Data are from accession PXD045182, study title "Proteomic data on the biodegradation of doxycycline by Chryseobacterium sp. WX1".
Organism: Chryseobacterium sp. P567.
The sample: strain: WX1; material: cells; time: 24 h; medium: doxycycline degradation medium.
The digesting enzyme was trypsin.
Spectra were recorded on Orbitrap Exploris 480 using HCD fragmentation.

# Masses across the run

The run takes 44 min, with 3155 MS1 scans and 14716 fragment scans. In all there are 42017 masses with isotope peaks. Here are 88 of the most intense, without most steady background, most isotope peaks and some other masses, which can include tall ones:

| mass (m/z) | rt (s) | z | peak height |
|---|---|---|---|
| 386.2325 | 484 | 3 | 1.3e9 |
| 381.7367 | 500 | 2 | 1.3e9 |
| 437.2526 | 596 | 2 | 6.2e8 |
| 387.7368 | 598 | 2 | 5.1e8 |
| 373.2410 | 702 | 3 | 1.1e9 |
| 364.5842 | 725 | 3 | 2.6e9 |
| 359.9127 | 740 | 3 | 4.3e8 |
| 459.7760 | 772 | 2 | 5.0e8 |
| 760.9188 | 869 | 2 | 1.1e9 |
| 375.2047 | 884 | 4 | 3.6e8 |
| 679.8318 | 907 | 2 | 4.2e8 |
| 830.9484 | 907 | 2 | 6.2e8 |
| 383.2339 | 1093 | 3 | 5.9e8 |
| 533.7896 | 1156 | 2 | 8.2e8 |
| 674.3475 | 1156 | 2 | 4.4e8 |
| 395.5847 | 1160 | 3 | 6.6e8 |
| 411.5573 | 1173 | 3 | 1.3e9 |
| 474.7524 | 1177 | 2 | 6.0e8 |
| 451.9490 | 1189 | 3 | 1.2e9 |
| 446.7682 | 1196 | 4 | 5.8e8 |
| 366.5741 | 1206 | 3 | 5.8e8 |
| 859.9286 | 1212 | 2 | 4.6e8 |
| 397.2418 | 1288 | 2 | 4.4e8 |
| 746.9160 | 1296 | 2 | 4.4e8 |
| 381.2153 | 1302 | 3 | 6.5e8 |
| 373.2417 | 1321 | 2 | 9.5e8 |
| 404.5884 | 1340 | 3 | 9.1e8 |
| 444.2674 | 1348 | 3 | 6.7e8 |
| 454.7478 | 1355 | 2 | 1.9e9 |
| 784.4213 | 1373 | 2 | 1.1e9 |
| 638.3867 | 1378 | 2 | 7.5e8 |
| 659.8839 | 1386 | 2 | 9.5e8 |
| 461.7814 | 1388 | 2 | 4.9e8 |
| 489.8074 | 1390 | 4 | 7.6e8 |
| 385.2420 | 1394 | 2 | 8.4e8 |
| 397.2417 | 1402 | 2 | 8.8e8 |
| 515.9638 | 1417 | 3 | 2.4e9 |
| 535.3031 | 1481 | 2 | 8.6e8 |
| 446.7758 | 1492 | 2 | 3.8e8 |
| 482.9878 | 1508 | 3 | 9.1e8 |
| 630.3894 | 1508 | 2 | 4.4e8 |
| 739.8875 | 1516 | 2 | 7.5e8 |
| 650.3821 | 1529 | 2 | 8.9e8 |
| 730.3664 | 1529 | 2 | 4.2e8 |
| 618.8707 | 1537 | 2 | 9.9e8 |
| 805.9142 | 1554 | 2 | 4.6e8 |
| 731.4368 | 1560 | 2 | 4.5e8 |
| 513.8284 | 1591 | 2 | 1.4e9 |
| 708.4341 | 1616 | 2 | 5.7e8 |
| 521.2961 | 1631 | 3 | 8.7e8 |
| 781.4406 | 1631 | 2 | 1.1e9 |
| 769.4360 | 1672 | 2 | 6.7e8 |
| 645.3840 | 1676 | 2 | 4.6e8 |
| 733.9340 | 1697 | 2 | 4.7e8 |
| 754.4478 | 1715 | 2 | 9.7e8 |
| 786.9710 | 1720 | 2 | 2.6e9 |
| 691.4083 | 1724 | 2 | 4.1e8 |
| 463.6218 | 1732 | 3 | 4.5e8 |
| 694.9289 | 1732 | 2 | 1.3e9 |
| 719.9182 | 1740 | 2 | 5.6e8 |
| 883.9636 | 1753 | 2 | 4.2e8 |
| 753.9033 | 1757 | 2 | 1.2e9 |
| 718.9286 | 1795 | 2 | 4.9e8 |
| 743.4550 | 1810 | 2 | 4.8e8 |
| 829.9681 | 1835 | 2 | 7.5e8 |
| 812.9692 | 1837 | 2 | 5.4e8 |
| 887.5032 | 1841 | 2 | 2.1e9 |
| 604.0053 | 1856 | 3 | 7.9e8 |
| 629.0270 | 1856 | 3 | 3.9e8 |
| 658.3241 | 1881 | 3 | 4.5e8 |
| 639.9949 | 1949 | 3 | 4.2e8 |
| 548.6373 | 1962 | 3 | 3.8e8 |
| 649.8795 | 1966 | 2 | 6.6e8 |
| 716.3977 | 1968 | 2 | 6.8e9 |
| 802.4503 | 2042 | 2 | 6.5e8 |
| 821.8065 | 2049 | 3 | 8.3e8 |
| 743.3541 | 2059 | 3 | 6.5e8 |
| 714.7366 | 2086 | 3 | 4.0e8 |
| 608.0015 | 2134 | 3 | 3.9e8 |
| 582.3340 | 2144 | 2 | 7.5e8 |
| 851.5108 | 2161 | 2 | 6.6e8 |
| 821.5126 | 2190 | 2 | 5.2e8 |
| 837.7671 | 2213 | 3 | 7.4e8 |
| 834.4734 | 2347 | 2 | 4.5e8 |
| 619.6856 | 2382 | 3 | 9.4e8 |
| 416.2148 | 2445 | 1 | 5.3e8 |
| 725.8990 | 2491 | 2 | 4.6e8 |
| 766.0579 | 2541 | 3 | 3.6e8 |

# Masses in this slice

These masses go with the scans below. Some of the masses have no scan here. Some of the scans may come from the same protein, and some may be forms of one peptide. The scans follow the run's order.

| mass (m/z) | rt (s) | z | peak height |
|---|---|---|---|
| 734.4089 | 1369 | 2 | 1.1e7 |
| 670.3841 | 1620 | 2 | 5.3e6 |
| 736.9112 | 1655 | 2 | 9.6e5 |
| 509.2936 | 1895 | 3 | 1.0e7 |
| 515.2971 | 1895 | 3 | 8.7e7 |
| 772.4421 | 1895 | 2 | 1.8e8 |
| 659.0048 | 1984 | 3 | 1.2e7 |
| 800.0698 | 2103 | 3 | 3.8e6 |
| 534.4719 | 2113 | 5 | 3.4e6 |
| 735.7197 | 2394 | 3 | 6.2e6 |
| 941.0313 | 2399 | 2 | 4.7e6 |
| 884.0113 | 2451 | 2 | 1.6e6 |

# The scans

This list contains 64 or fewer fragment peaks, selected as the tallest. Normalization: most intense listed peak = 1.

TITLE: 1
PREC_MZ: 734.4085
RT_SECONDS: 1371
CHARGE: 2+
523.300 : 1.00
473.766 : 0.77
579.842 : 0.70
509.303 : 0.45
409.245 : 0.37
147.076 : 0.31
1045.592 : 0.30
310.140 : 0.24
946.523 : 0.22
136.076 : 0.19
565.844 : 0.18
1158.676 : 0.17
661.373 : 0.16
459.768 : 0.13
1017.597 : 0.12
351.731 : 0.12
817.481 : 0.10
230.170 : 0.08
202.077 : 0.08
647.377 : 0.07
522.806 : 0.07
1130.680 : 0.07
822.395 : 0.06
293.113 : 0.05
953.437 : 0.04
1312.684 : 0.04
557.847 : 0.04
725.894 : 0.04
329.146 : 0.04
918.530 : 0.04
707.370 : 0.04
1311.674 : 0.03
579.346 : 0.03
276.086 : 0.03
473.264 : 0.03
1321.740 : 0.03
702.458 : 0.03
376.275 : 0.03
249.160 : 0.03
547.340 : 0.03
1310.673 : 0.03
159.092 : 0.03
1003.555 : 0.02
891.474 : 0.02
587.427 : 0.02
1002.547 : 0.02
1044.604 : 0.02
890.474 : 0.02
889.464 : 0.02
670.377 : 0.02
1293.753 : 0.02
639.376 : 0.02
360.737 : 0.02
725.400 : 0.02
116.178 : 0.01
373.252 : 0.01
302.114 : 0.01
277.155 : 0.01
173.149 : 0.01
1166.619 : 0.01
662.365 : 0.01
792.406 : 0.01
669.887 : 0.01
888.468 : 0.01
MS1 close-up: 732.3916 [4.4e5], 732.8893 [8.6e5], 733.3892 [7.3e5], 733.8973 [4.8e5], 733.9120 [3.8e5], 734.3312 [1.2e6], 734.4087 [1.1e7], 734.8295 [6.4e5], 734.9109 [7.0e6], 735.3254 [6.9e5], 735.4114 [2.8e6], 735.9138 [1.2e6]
Best match: [TMT6plex]-K[TMT6plex]N[Deamidated]DEVIYQ (99%)
From: Uncharacterized protein (EU348_03080, A0A411DII8, Chryseobacterium indologenes)
Peak assignments: 136.08 [Imm-Y], 147.08 [y1], 230.17 [intact tag], 249.16 [int(IY-CO)], 277.16 [int(IY)], 293.11 [y2-NH3], 310.14 [y2], 473.77 [b4++], 523.30 [b5++], 579.84 [b6++], 587.43 [b1], 661.37 [b7++], 702.46 [b2], 725.40 [p-H2O++], 725.89 [p-NH3++], 817.48 [b3], 918.53 [a4], 946.52 [b4], 1017.60 [a5], 1045.59 [b5], 1130.68 [a6], 1158.68 [b6], 1293.75 [a7], 1321.74 [b7]

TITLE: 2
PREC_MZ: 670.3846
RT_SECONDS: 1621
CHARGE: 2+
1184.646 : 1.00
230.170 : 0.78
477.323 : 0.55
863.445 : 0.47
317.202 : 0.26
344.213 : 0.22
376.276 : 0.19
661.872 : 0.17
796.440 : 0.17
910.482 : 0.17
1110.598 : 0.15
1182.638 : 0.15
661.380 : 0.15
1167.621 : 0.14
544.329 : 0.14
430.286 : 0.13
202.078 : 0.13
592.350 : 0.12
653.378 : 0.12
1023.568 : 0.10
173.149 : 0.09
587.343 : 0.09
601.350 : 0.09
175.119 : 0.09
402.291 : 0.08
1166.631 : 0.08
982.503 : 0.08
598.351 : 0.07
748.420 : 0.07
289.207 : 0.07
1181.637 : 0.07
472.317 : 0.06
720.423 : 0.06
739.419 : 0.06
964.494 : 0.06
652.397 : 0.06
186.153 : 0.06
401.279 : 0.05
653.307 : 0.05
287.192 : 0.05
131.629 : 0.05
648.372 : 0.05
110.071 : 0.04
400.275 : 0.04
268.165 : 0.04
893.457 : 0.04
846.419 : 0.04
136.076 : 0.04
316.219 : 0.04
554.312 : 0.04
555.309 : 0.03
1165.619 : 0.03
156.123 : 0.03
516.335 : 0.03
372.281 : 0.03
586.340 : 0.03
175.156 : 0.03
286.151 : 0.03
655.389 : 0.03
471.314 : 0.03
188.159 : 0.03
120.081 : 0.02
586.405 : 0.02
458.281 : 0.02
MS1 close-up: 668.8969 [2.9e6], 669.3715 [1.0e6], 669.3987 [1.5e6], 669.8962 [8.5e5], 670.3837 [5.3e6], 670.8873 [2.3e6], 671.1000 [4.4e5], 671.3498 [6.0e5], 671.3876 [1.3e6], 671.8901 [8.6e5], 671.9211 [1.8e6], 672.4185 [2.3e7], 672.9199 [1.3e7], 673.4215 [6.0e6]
Best match: [TMT6plex]-SLNGFDTK[TMT6plex] (99%)
From: Malate dehydrogenase (EU348_04575, A0A411DJG6, Chryseobacterium indologenes)
Peak assignments: 120.08 [Imm-F], 230.17 [intact tag], 289.21 [a1], 317.20 [b1], 376.28 [y1], 402.29 [a2], 430.29 [b2], 477.32 [y2], 516.34 [a3], 544.33 [b3], 592.35 [y3], 601.35 [b4], 661.38 [p-H2O++], 661.87 [p-NH3++], 720.42 [a5], 739.42 [y4], 748.42 [b5], 796.44 [y5], 846.42 [b6-NH3], 863.45 [b6], 893.46 [y6-NH3], 910.48 [y6], 964.49 [b7], 1023.57 [y7]

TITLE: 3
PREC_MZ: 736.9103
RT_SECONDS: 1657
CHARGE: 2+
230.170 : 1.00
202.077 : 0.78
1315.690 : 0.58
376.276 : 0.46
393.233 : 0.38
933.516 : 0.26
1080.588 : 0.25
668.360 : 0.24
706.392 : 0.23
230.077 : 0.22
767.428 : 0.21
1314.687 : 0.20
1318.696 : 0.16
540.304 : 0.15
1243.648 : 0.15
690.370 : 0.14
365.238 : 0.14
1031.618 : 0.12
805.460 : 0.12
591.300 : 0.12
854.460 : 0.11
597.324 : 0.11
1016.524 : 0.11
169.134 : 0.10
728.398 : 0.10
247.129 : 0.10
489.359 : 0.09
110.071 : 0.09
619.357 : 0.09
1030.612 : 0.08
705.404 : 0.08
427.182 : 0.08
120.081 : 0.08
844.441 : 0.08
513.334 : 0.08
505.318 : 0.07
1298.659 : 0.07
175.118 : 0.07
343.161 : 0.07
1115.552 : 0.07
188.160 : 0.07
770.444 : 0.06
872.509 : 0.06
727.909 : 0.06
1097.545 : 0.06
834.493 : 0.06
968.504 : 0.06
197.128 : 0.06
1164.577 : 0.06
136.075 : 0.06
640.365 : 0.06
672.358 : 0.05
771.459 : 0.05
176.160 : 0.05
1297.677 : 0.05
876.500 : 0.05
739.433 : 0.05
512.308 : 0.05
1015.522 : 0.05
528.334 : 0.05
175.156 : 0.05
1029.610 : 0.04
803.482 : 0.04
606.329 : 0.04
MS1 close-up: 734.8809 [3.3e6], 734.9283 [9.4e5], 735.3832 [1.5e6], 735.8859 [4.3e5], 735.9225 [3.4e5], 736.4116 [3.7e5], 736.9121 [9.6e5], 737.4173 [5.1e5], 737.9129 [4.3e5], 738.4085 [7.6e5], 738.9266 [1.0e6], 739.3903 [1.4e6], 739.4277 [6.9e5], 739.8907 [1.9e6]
Best match: [TMT6plex]-YFGAVSNEK[TMT6plex] (99%)
From: Glyoxalase (EU348_14460, A0A411DPU2, Chryseobacterium indologenes)
Peak assignments: 120.08 [Imm-F], 136.08 [Imm-Y], 230.17 [intact tag], 365.24 [a1], 376.28 [y1], 393.23 [b1], 505.32 [y2], 512.31 [a2], 540.30 [b2], 597.32 [b3], 619.36 [y3], 640.37 [a4], 668.36 [b4], 706.39 [y4], 727.91 [p-H2O++], 728.40 [p-NH3++], 739.43 [a5], 767.43 [b5], 805.46 [y5], 854.46 [b6], 876.50 [y6], 933.52 [y7], 968.50 [b7], 1080.59 [y8], 1097.55 [b8]

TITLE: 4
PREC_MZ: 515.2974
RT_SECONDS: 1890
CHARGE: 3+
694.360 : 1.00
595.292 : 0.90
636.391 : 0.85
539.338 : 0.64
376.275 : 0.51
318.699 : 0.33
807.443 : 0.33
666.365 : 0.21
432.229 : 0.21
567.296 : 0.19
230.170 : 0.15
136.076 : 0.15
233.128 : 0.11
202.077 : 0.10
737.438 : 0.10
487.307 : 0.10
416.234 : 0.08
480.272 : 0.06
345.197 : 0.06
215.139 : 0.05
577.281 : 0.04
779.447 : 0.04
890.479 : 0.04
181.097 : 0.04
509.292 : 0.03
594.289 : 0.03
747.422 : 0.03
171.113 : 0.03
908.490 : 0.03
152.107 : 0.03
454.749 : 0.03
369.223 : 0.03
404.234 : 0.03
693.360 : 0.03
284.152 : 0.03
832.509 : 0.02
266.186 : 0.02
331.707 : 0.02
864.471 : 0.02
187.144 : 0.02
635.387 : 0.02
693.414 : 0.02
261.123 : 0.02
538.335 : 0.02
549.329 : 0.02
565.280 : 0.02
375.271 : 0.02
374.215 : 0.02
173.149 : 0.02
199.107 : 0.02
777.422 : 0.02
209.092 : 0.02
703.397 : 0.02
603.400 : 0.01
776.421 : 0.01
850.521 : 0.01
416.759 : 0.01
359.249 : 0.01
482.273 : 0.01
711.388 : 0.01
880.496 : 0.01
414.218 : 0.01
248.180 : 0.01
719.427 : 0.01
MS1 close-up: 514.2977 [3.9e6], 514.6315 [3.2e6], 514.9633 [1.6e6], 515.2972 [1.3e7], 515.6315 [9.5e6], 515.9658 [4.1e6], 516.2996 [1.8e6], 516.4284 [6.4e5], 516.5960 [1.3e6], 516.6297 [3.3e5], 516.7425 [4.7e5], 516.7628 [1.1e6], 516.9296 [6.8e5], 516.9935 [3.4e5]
Best match: [TMT6plex]-DSYVLTPYK[TMT6plex] (99%)
From: Uncharacterized protein (EU348_03080, A0A411DII8, Chryseobacterium indologenes)
Peak assignments: 136.08 [Imm-Y], 171.11 [int(TP-CO)], 181.10 [int(TP-H2O)], 187.14 [int(LT-CO)], 199.11 [int(TP)], 215.14 [int(LT)], 230.17 [intact tag], 233.13 [int(PY-CO)], 261.12 [int(PY)], 318.70 [y3++], 345.20 [b1], 359.25 [y1-NH3], 369.22 [y4++], 376.28 [y1], 404.23 [a2], 414.22 [b2-H2O], 416.76 [y5-H2O++], 432.23 [b2], 509.29 [p-H2O+++], 539.34 [y2], 567.30 [a3], 577.28 [b3-H2O], 595.29 [b3], 636.39 [y3], 666.37 [a4], 694.36 [b4], 719.43 [y4-H2O], 737.44 [y4], 779.45 [a5], 807.44 [b5], 832.51 [y5-H2O], 850.52 [y5], 880.50 [a6], 890.48 [b6-H2O], 908.49 [b6]

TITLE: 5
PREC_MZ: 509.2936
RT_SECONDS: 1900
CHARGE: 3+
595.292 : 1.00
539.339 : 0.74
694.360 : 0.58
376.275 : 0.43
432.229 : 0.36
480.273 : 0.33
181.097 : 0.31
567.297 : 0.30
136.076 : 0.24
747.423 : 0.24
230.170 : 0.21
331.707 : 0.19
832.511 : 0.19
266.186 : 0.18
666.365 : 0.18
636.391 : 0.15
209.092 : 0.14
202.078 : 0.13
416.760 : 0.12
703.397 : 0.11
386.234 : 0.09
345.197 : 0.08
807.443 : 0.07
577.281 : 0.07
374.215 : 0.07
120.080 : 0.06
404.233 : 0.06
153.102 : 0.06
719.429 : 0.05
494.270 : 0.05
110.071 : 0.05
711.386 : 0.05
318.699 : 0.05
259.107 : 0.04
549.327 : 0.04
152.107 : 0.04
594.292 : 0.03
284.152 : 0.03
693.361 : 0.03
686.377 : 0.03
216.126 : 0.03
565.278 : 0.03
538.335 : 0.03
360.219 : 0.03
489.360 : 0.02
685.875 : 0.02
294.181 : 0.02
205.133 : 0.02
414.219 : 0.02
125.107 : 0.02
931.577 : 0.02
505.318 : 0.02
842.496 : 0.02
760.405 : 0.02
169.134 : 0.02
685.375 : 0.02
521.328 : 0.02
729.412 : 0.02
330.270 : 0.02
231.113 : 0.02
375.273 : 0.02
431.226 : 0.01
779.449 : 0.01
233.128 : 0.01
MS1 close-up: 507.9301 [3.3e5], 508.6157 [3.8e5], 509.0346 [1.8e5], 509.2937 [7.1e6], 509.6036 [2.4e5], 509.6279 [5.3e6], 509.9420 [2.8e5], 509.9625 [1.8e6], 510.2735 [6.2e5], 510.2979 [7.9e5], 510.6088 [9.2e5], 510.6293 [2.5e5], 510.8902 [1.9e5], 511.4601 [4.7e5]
Relative to scan 4, the neutral mass is about 18.01 Da lighter. The peaks in common include scan 4's b2, b3, b4, b5, y1, y2, y3 and y3++. Moved by the same mass, divided by the ion's charge: scan 4's y4 to 719.43, y4++ to 360.22, y5 to 832.51.
Best match: [TMT6plex]-DSYVLT[Dehydrated]PYK[TMT6plex] (90%)
From: Uncharacterized protein (EU348_03080, A0A411DII8, Chryseobacterium indologenes)
Peak assignments: 136.08 [Imm-Y], 153.10 [int(T[Dehydrated]P-CO)], 181.10 [int(T[Dehydrated]P)], 230.17 [intact tag], 294.18 [int(LT[Dehydrated]P)], 318.70 [y3++], 345.20 [b1], 360.22 [y4++], 376.28 [y1], 404.23 [a2], 414.22 [b2-H2O], 416.76 [y5++], 432.23 [b2], 521.33 [y2-H2O], 539.34 [y2], 567.30 [a3], 577.28 [b3-H2O], 595.29 [b3], 636.39 [y3], 666.37 [a4], 694.36 [b4], 719.43 [y4], 779.45 [a5], 807.44 [b5], 832.51 [y5], 931.58 [y6]

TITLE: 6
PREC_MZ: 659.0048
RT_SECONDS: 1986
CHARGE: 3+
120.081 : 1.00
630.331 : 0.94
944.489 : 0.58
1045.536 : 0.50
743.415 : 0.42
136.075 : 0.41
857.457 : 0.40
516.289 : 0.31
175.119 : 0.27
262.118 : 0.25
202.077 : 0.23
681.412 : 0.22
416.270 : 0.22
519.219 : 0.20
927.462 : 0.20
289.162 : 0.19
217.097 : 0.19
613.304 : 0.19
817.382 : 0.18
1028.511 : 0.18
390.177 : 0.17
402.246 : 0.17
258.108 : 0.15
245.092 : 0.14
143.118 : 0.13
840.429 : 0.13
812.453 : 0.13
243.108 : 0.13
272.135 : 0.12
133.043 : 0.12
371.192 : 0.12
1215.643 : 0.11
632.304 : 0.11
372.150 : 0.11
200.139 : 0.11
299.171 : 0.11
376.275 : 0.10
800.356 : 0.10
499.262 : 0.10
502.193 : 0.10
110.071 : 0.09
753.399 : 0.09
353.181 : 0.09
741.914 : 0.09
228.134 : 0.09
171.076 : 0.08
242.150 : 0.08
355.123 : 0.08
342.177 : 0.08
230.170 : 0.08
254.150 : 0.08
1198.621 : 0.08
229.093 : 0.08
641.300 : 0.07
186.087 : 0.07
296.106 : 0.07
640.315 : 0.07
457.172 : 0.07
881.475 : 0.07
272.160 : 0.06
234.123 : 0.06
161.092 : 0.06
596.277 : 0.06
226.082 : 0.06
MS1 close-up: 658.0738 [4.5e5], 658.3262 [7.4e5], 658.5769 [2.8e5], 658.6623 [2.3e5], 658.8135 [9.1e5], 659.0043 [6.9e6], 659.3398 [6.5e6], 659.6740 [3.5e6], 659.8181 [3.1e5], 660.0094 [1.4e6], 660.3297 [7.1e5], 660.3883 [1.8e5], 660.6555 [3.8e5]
Best match: FNQELQGLTSNLNNLNR (99%)
From: Gliding motility protein GldL (AOB46_15490, A0A0N0ZU45, Chryseobacterium indologenes)
Peak assignments: 120.08 [Imm-F], 175.12 [y1], 186.09 [int(QG)], 200.14 [int(NL-CO)], 228.13 [int(NL)], 229.09 [int(NN)], 234.12 [a2], 242.15 [int(LQ)], 243.11 [int(NQ)], 245.09 [b2-NH3], 254.15 [int(GLT-H2O)], 258.11 [int(QE)], 262.12 [b2], 272.14 [y2-NH3], 272.16 [int(GLT)], 289.16 [y2], 299.17 [int(LQG)], 342.18 [int(NLN)], 353.18 [int(QEL-H2O)], 371.19 [int(QEL)], 372.15 [int(NQE)], 390.18 [b3], 402.25 [y3], 499.26 [y4-NH3], 502.19 [b4-NH3], 516.29 [y4], 519.22 [b4], 613.30 [y5-NH3], 630.33 [y5], 632.30 [b5], 743.42 [y6], 800.36 [b7-NH3], 817.38 [b7], 840.43 [y7-NH3], 857.46 [y7], 927.46 [y8-NH3], 944.49 [y8], 1028.51 [y9-NH3], 1045.54 [y9], 1198.62 [y11-NH3], 1215.64 [y11]

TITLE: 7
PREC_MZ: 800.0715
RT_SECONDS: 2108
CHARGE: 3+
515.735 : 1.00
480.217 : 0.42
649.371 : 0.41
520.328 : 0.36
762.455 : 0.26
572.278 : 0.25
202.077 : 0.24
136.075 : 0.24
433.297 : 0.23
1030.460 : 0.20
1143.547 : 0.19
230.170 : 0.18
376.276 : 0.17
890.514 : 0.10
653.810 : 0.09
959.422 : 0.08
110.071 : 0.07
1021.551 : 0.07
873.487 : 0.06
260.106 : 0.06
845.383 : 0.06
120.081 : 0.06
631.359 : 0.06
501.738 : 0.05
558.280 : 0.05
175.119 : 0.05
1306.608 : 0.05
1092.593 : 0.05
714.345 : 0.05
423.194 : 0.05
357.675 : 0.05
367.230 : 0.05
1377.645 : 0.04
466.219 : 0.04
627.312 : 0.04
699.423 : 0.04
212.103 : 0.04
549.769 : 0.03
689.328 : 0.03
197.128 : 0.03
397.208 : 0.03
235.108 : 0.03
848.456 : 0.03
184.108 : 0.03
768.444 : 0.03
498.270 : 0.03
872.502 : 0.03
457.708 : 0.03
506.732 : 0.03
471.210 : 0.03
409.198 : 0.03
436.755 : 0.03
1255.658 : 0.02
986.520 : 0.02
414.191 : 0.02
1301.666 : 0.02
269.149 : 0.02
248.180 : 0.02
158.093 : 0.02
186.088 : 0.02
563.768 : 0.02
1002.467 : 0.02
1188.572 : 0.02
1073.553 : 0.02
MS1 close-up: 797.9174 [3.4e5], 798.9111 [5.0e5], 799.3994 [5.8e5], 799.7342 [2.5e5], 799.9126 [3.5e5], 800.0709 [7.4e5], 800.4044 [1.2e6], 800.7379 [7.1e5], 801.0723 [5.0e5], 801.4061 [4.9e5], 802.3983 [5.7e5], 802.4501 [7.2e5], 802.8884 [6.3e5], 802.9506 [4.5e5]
Best match: [TMT6plex]-HMESMNALYAMQLESGK[TMT6plex] (99%)
From: Gliding motility protein GldL (AOB46_15490, A0A0N0ZU45, Chryseobacterium indologenes)
Peak assignments: 110.07 [Imm-H], 136.08 [Imm-Y], 158.09 [int(NA-CO)], 186.09 [int(NA)], 230.17 [intact tag], 235.11 [int(YA)], 260.11 [int(MQ)], 357.68 [b4++], 367.23 [b1], 376.28 [y1], 414.19 [b5-H2O++], 423.19 [b5++], 433.30 [y2], 436.76 [y6-H2O++], 471.21 [b6-H2O++], 480.22 [b6++], 498.27 [b2], 506.73 [b7-H2O++], 515.74 [b7++], 520.33 [y3], 563.77 [b8-NH3++], 572.28 [b8++], 627.31 [b3], 631.36 [y4-H2O], 649.37 [y4], 653.81 [b9++], 689.33 [b10++], 714.35 [b4], 762.46 [y5], 845.38 [b5], 872.50 [y6-H2O], 873.49 [y6-NH3], 890.51 [y6], 959.42 [b6], 1002.47 [a7], 1021.55 [y7], 1030.46 [b7], 1092.59 [y8], 1143.55 [b8], 1255.66 [y9], 1306.61 [b9], 1377.65 [b10]

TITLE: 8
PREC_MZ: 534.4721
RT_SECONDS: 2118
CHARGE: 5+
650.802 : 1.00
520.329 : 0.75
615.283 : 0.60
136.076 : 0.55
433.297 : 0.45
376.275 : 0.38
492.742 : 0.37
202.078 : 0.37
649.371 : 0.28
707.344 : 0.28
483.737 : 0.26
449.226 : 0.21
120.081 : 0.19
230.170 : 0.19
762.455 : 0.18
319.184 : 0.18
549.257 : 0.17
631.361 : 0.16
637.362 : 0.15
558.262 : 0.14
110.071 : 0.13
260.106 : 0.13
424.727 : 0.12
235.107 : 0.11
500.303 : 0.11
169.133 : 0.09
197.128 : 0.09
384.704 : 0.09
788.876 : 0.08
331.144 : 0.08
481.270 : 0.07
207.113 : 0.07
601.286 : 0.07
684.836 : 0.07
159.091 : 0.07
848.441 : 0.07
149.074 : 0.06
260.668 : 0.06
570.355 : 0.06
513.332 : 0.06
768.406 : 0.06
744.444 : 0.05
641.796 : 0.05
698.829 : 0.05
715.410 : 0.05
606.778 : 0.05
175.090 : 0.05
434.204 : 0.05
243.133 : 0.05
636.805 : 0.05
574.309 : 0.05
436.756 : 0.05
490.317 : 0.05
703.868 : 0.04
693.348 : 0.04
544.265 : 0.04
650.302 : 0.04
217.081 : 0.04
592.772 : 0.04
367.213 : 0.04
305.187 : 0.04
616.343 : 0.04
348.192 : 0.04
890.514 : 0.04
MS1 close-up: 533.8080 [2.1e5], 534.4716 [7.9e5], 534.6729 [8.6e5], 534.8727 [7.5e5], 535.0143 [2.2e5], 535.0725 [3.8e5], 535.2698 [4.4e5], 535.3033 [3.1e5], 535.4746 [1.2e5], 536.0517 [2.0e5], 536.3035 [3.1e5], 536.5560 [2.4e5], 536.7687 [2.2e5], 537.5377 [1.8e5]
Against scan 7, the neutral mass is about 270.13 Da heavier. Recurring here: that scan's y1, y2, y3, y4, y5 and y6. Shifted by that mass, divided by the ion's charge: scan 7's b1 to 637.36 (b4 here), b2 to 768.41 (b5 here), b4++ to 492.74 (b7++ here), b5++ to 558.26 (b8++ here), b6++ to 615.28 (b9++ here).
Best match: [TMT6plex]-AAQHMESMNALYAMQLESGK[TMT6plex] (99%)
From: Gliding motility protein GldL (AOB46_15490, A0A0N0ZU45, Chryseobacterium indologenes)
Peak assignments: 110.07 [Imm-H], 136.08 [Imm-Y], 207.11 [int(YA-CO)], 217.08 [int(ES)], 230.17 [intact tag], 235.11 [int(YA)], 243.13 [int(LE)], 260.11 [int(MQ)], 260.67 [y3++], 319.18 [b4++], 331.14 [int(AMQ)], 348.19 [int(ALY)], 376.28 [y1], 384.70 [b5++], 433.30 [y2], 436.76 [y6-H2O++], 449.23 [b6++], 483.74 [b7-H2O++], 492.74 [b7++], 500.30 [b3], 520.33 [y3], 549.26 [b8-H2O++], 558.26 [b8++], 615.28 [b9++], 631.36 [y4-H2O], 637.36 [b4], 641.80 [b10-H2O++], 649.37 [y4], 650.80 [b10++], 698.83 [b11-NH3++], 707.34 [b11++], 744.44 [y5-H2O], 762.46 [y5], 768.41 [b5], 788.88 [b12++], 890.51 [y6]

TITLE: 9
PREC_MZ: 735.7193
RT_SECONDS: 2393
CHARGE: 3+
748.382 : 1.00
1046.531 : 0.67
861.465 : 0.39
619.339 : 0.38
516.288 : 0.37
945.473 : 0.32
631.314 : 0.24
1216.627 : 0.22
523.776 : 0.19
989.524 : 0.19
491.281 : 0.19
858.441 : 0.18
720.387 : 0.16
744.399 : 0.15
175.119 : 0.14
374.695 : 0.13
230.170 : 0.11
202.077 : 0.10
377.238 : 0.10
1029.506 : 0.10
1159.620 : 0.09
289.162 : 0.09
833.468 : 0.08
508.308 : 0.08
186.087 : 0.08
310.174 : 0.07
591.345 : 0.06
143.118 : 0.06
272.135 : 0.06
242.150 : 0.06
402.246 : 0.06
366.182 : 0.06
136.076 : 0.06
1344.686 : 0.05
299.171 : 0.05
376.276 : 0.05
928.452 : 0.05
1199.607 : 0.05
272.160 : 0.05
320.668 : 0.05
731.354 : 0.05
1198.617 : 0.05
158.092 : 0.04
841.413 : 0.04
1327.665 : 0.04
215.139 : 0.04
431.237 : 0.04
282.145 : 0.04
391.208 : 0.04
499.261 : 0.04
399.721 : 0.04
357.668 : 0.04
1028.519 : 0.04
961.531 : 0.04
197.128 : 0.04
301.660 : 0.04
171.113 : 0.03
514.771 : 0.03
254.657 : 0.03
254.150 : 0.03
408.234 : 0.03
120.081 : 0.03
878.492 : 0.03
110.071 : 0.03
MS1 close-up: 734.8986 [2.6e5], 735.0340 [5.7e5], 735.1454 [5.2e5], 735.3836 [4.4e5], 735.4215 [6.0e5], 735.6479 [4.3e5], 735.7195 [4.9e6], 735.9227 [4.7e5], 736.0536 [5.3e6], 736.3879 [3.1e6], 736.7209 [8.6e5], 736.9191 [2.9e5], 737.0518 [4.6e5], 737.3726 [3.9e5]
Relative to scan 6, this peptide measures about 230.14 Da heavier. Shared peaks include that scan's y1, y2, y3 and y4.
Best match: [TMT6plex]-FNQELQGLTSNLN[Deamidated]NLNR (99%)
From: Gliding motility protein GldL (AOB46_15490, A0A0N0ZU45, Chryseobacterium indologenes)
Peak assignments: 120.08 [Imm-F], 143.12 [int(GL-CO)], 158.09 [y1-NH3], 171.11 [int(GL)], 175.12 [y1], 186.09 [int(QG)], 197.13 [int(LT-H2O)], 215.14 [int(LT)], 230.17 [intact tag], 242.15 [int(LQ)], 254.15 [int(GLT-H2O)], 272.14 [y2-NH3], 272.16 [int(GLT)], 289.16 [y2], 299.17 [int(LQG)], 377.24 [b1], 402.25 [y3], 491.28 [b2], 499.26 [y4-NH3], 516.29 [y4], 591.35 [a3], 619.34 [b3], 631.31 [y5], 720.39 [y13-H2O++], 731.35 [b4-NH3], 744.40 [y6], 748.38 [b4], 833.47 [a5], 841.41 [y7-NH3], 858.44 [y7], 861.47 [b5], 928.45 [y8-NH3], 945.47 [y8], 961.53 [a6], 989.52 [b6], 1159.62 [b8], 1198.62 [y11-H2O], 1199.61 [y11-NH3], 1216.63 [y11], 1327.67 [y12-NH3], 1344.69 [y12]

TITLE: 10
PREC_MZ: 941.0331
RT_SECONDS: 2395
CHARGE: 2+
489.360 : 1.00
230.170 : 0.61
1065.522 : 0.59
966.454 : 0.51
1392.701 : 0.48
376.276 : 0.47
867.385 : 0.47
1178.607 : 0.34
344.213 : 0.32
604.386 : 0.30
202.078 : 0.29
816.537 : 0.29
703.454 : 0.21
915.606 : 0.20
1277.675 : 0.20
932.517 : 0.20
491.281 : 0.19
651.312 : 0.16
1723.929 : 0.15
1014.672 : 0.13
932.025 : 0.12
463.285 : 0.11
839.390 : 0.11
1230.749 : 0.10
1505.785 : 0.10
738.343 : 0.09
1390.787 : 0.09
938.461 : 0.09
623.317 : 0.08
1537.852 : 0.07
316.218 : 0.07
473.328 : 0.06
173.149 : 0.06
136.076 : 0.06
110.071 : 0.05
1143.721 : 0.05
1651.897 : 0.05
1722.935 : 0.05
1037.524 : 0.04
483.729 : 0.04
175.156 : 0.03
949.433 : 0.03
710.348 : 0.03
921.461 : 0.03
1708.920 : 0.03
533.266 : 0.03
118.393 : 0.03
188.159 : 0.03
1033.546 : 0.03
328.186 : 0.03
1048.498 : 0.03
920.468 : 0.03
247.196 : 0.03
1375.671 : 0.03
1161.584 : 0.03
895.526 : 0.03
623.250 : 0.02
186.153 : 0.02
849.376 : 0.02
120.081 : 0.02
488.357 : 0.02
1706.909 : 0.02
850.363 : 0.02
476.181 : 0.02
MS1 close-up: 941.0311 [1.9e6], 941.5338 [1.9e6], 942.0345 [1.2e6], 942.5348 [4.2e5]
Best match: [TMT6plex]-NFC[Carbamidomethyl]SEVVLVDIK[TMT6plex] (99%)
From: Malate dehydrogenase (EU348_04575, A0A411DJG6, Chryseobacterium indologenes)
Peak assignments: 120.08 [Imm-F], 230.17 [intact tag], 316.22 [a1], 328.19 [int(EVV)], 344.21 [b1], 376.28 [y1], 463.29 [a2], 476.18 [int(C[Carbamidomethyl]SEV)], 489.36 [y2], 491.28 [b2], 604.39 [y3], 623.32 [a3], 651.31 [b3], 703.45 [y4], 710.35 [a4], 738.34 [b4], 816.54 [y5], 839.39 [a5], 849.38 [b5-H2O], 850.36 [b5-NH3], 867.39 [b5], 915.61 [y6], 932.03 [p-H2O++], 932.52 [p-NH3++], 938.46 [a6], 949.43 [b6-NH3], 966.45 [b6], 1014.67 [y7], 1037.52 [a7], 1048.50 [b7-NH3], 1065.52 [b7], 1143.72 [y8], 1161.58 [b8-NH3], 1178.61 [b8], 1230.75 [y9], 1277.68 [b9], 1375.67 [b10-NH3], 1390.79 [y10], 1392.70 [b10], 1505.79 [b11], 1537.85 [y11]

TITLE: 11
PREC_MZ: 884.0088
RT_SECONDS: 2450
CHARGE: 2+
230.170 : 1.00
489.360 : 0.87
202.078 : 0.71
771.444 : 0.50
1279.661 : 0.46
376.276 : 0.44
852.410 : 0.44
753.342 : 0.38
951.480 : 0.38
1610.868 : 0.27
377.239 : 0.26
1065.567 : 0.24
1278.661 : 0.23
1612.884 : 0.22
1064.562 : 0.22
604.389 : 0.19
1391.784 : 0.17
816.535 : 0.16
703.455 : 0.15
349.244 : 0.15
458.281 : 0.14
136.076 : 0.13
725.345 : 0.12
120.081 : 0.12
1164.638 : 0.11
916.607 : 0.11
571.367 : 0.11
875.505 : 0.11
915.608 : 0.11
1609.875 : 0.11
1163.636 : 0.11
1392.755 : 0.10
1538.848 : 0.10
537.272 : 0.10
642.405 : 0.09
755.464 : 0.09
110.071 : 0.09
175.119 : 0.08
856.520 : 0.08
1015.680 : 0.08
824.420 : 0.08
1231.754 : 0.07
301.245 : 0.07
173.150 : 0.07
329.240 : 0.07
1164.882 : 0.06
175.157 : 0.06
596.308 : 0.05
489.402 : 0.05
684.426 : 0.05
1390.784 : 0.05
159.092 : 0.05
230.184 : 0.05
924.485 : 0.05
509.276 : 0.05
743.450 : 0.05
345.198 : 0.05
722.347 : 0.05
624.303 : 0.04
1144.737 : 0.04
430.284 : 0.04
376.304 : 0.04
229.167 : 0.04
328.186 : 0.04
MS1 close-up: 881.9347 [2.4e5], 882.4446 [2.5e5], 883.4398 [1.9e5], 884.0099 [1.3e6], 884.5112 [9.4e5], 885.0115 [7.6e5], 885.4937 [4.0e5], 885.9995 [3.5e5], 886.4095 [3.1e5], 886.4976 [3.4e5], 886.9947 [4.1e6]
Against scan 10, this peptide measures about 114.05 Da lighter. Recurring here: that scan's y1, y2, y3, y4, y5, y6 and y10. Moved by the same mass: that scan's b2 to 377.24 (b1 here), b3 to 537.27 (b2 here), b4 to 624.30 (b3 here), b5 to 753.34 (b4 here), b6 to 852.41 (b5 here).
Best match: [TMT6plex]-FC[Carbamidomethyl]SEVVLVDIK[TMT6plex] (99%)
From: Malate dehydrogenase (EU348_04575, A0A411DJG6, Chryseobacterium indologenes)
Peak assignments: 120.08 [Imm-F], 230.17 [intact tag], 328.19 [int(EVV)], 349.24 [a1], 376.28 [y1], 377.24 [b1], 489.36 [y2], 509.28 [a2], 537.27 [b2], 596.31 [a3], 604.39 [y3], 624.30 [b3], 703.46 [y4], 725.35 [a4], 753.34 [b4], 816.54 [y5], 824.42 [a5], 852.41 [b5], 875.51 [p-NH3++], 915.61 [y6], 916.61 [y6 iso1], 951.48 [b6], 1064.56 [b7], 1065.57 [b7 iso1], 1163.64 [b8], 1164.64 [b8 iso1], 1278.66 [b9], 1390.78 [y10]

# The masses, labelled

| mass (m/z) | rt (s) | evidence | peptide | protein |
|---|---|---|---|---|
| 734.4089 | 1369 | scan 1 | [TMT6plex]-K[TMT6plex]N[Deamidated]DEVIYQ | Uncharacterized protein (A0A411DII8) |
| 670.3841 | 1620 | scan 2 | [TMT6plex]-SLNGFDTK[TMT6plex] | Malate dehydrogenase (A0A411DJG6) |
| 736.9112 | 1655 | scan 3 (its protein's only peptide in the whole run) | [TMT6plex]-YFGAVSNEK[TMT6plex] | Glyoxalase (A0A411DPU2) (rests on one peptide) |
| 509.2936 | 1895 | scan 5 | [TMT6plex]-DSYVLT[Dehydrated]PYK[TMT6plex] | Uncharacterized protein (A0A411DII8) |
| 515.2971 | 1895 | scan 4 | [TMT6plex]-DSYVLTPYK[TMT6plex] | Uncharacterized protein (A0A411DII8) |
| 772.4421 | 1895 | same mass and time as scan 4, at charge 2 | [TMT6plex]-DSYVLTPYK[TMT6plex] | Uncharacterized protein (A0A411DII8) |
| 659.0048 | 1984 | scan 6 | FNQELQGLTSNLNNLNR | Gliding motility protein GldL (A0A0N0ZU45) |
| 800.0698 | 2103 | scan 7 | [TMT6plex]-HMESMNALYAMQLESGK[TMT6plex] | Gliding motility protein GldL (A0A0N0ZU45) |
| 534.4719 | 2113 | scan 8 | [TMT6plex]-AAQHMESMNALYAMQLESGK[TMT6plex] | Gliding motility protein GldL (A0A0N0ZU45) |
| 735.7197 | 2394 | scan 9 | [TMT6plex]-FNQELQGLTSNLN[Deamidated]NLNR | Gliding motility protein GldL (A0A0N0ZU45) |
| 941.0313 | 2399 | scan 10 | [TMT6plex]-NFC[Carbamidomethyl]SEVVLVDIK[TMT6plex] | Malate dehydrogenase (A0A411DJG6) |
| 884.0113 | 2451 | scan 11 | [TMT6plex]-FC[Carbamidomethyl]SEVVLVDIK[TMT6plex] | Malate dehydrogenase (A0A411DJG6) |

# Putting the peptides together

- Scans 1, 4 and 5: 2 peptides of Uncharacterized protein (EU348_03080, A0A411DII8, Chryseobacterium indologenes). These scans cover residues 114-122 and 129-136 of its 136 residues.
- Scans 2, 10 and 11: 3 peptides of Malate dehydrogenase (EU348_04575, A0A411DJG6, Chryseobacterium indologenes). These scans cover residues 23-34 and 50-57 of its 308 residues.
- Scans 6, 7, 8 and 9: 3 peptides of Gliding motility protein GldL (AOB46_15490, A0A0N0ZU45, Chryseobacterium indologenes). These scans cover residues 162-181 and 204-220 of its 231 residues.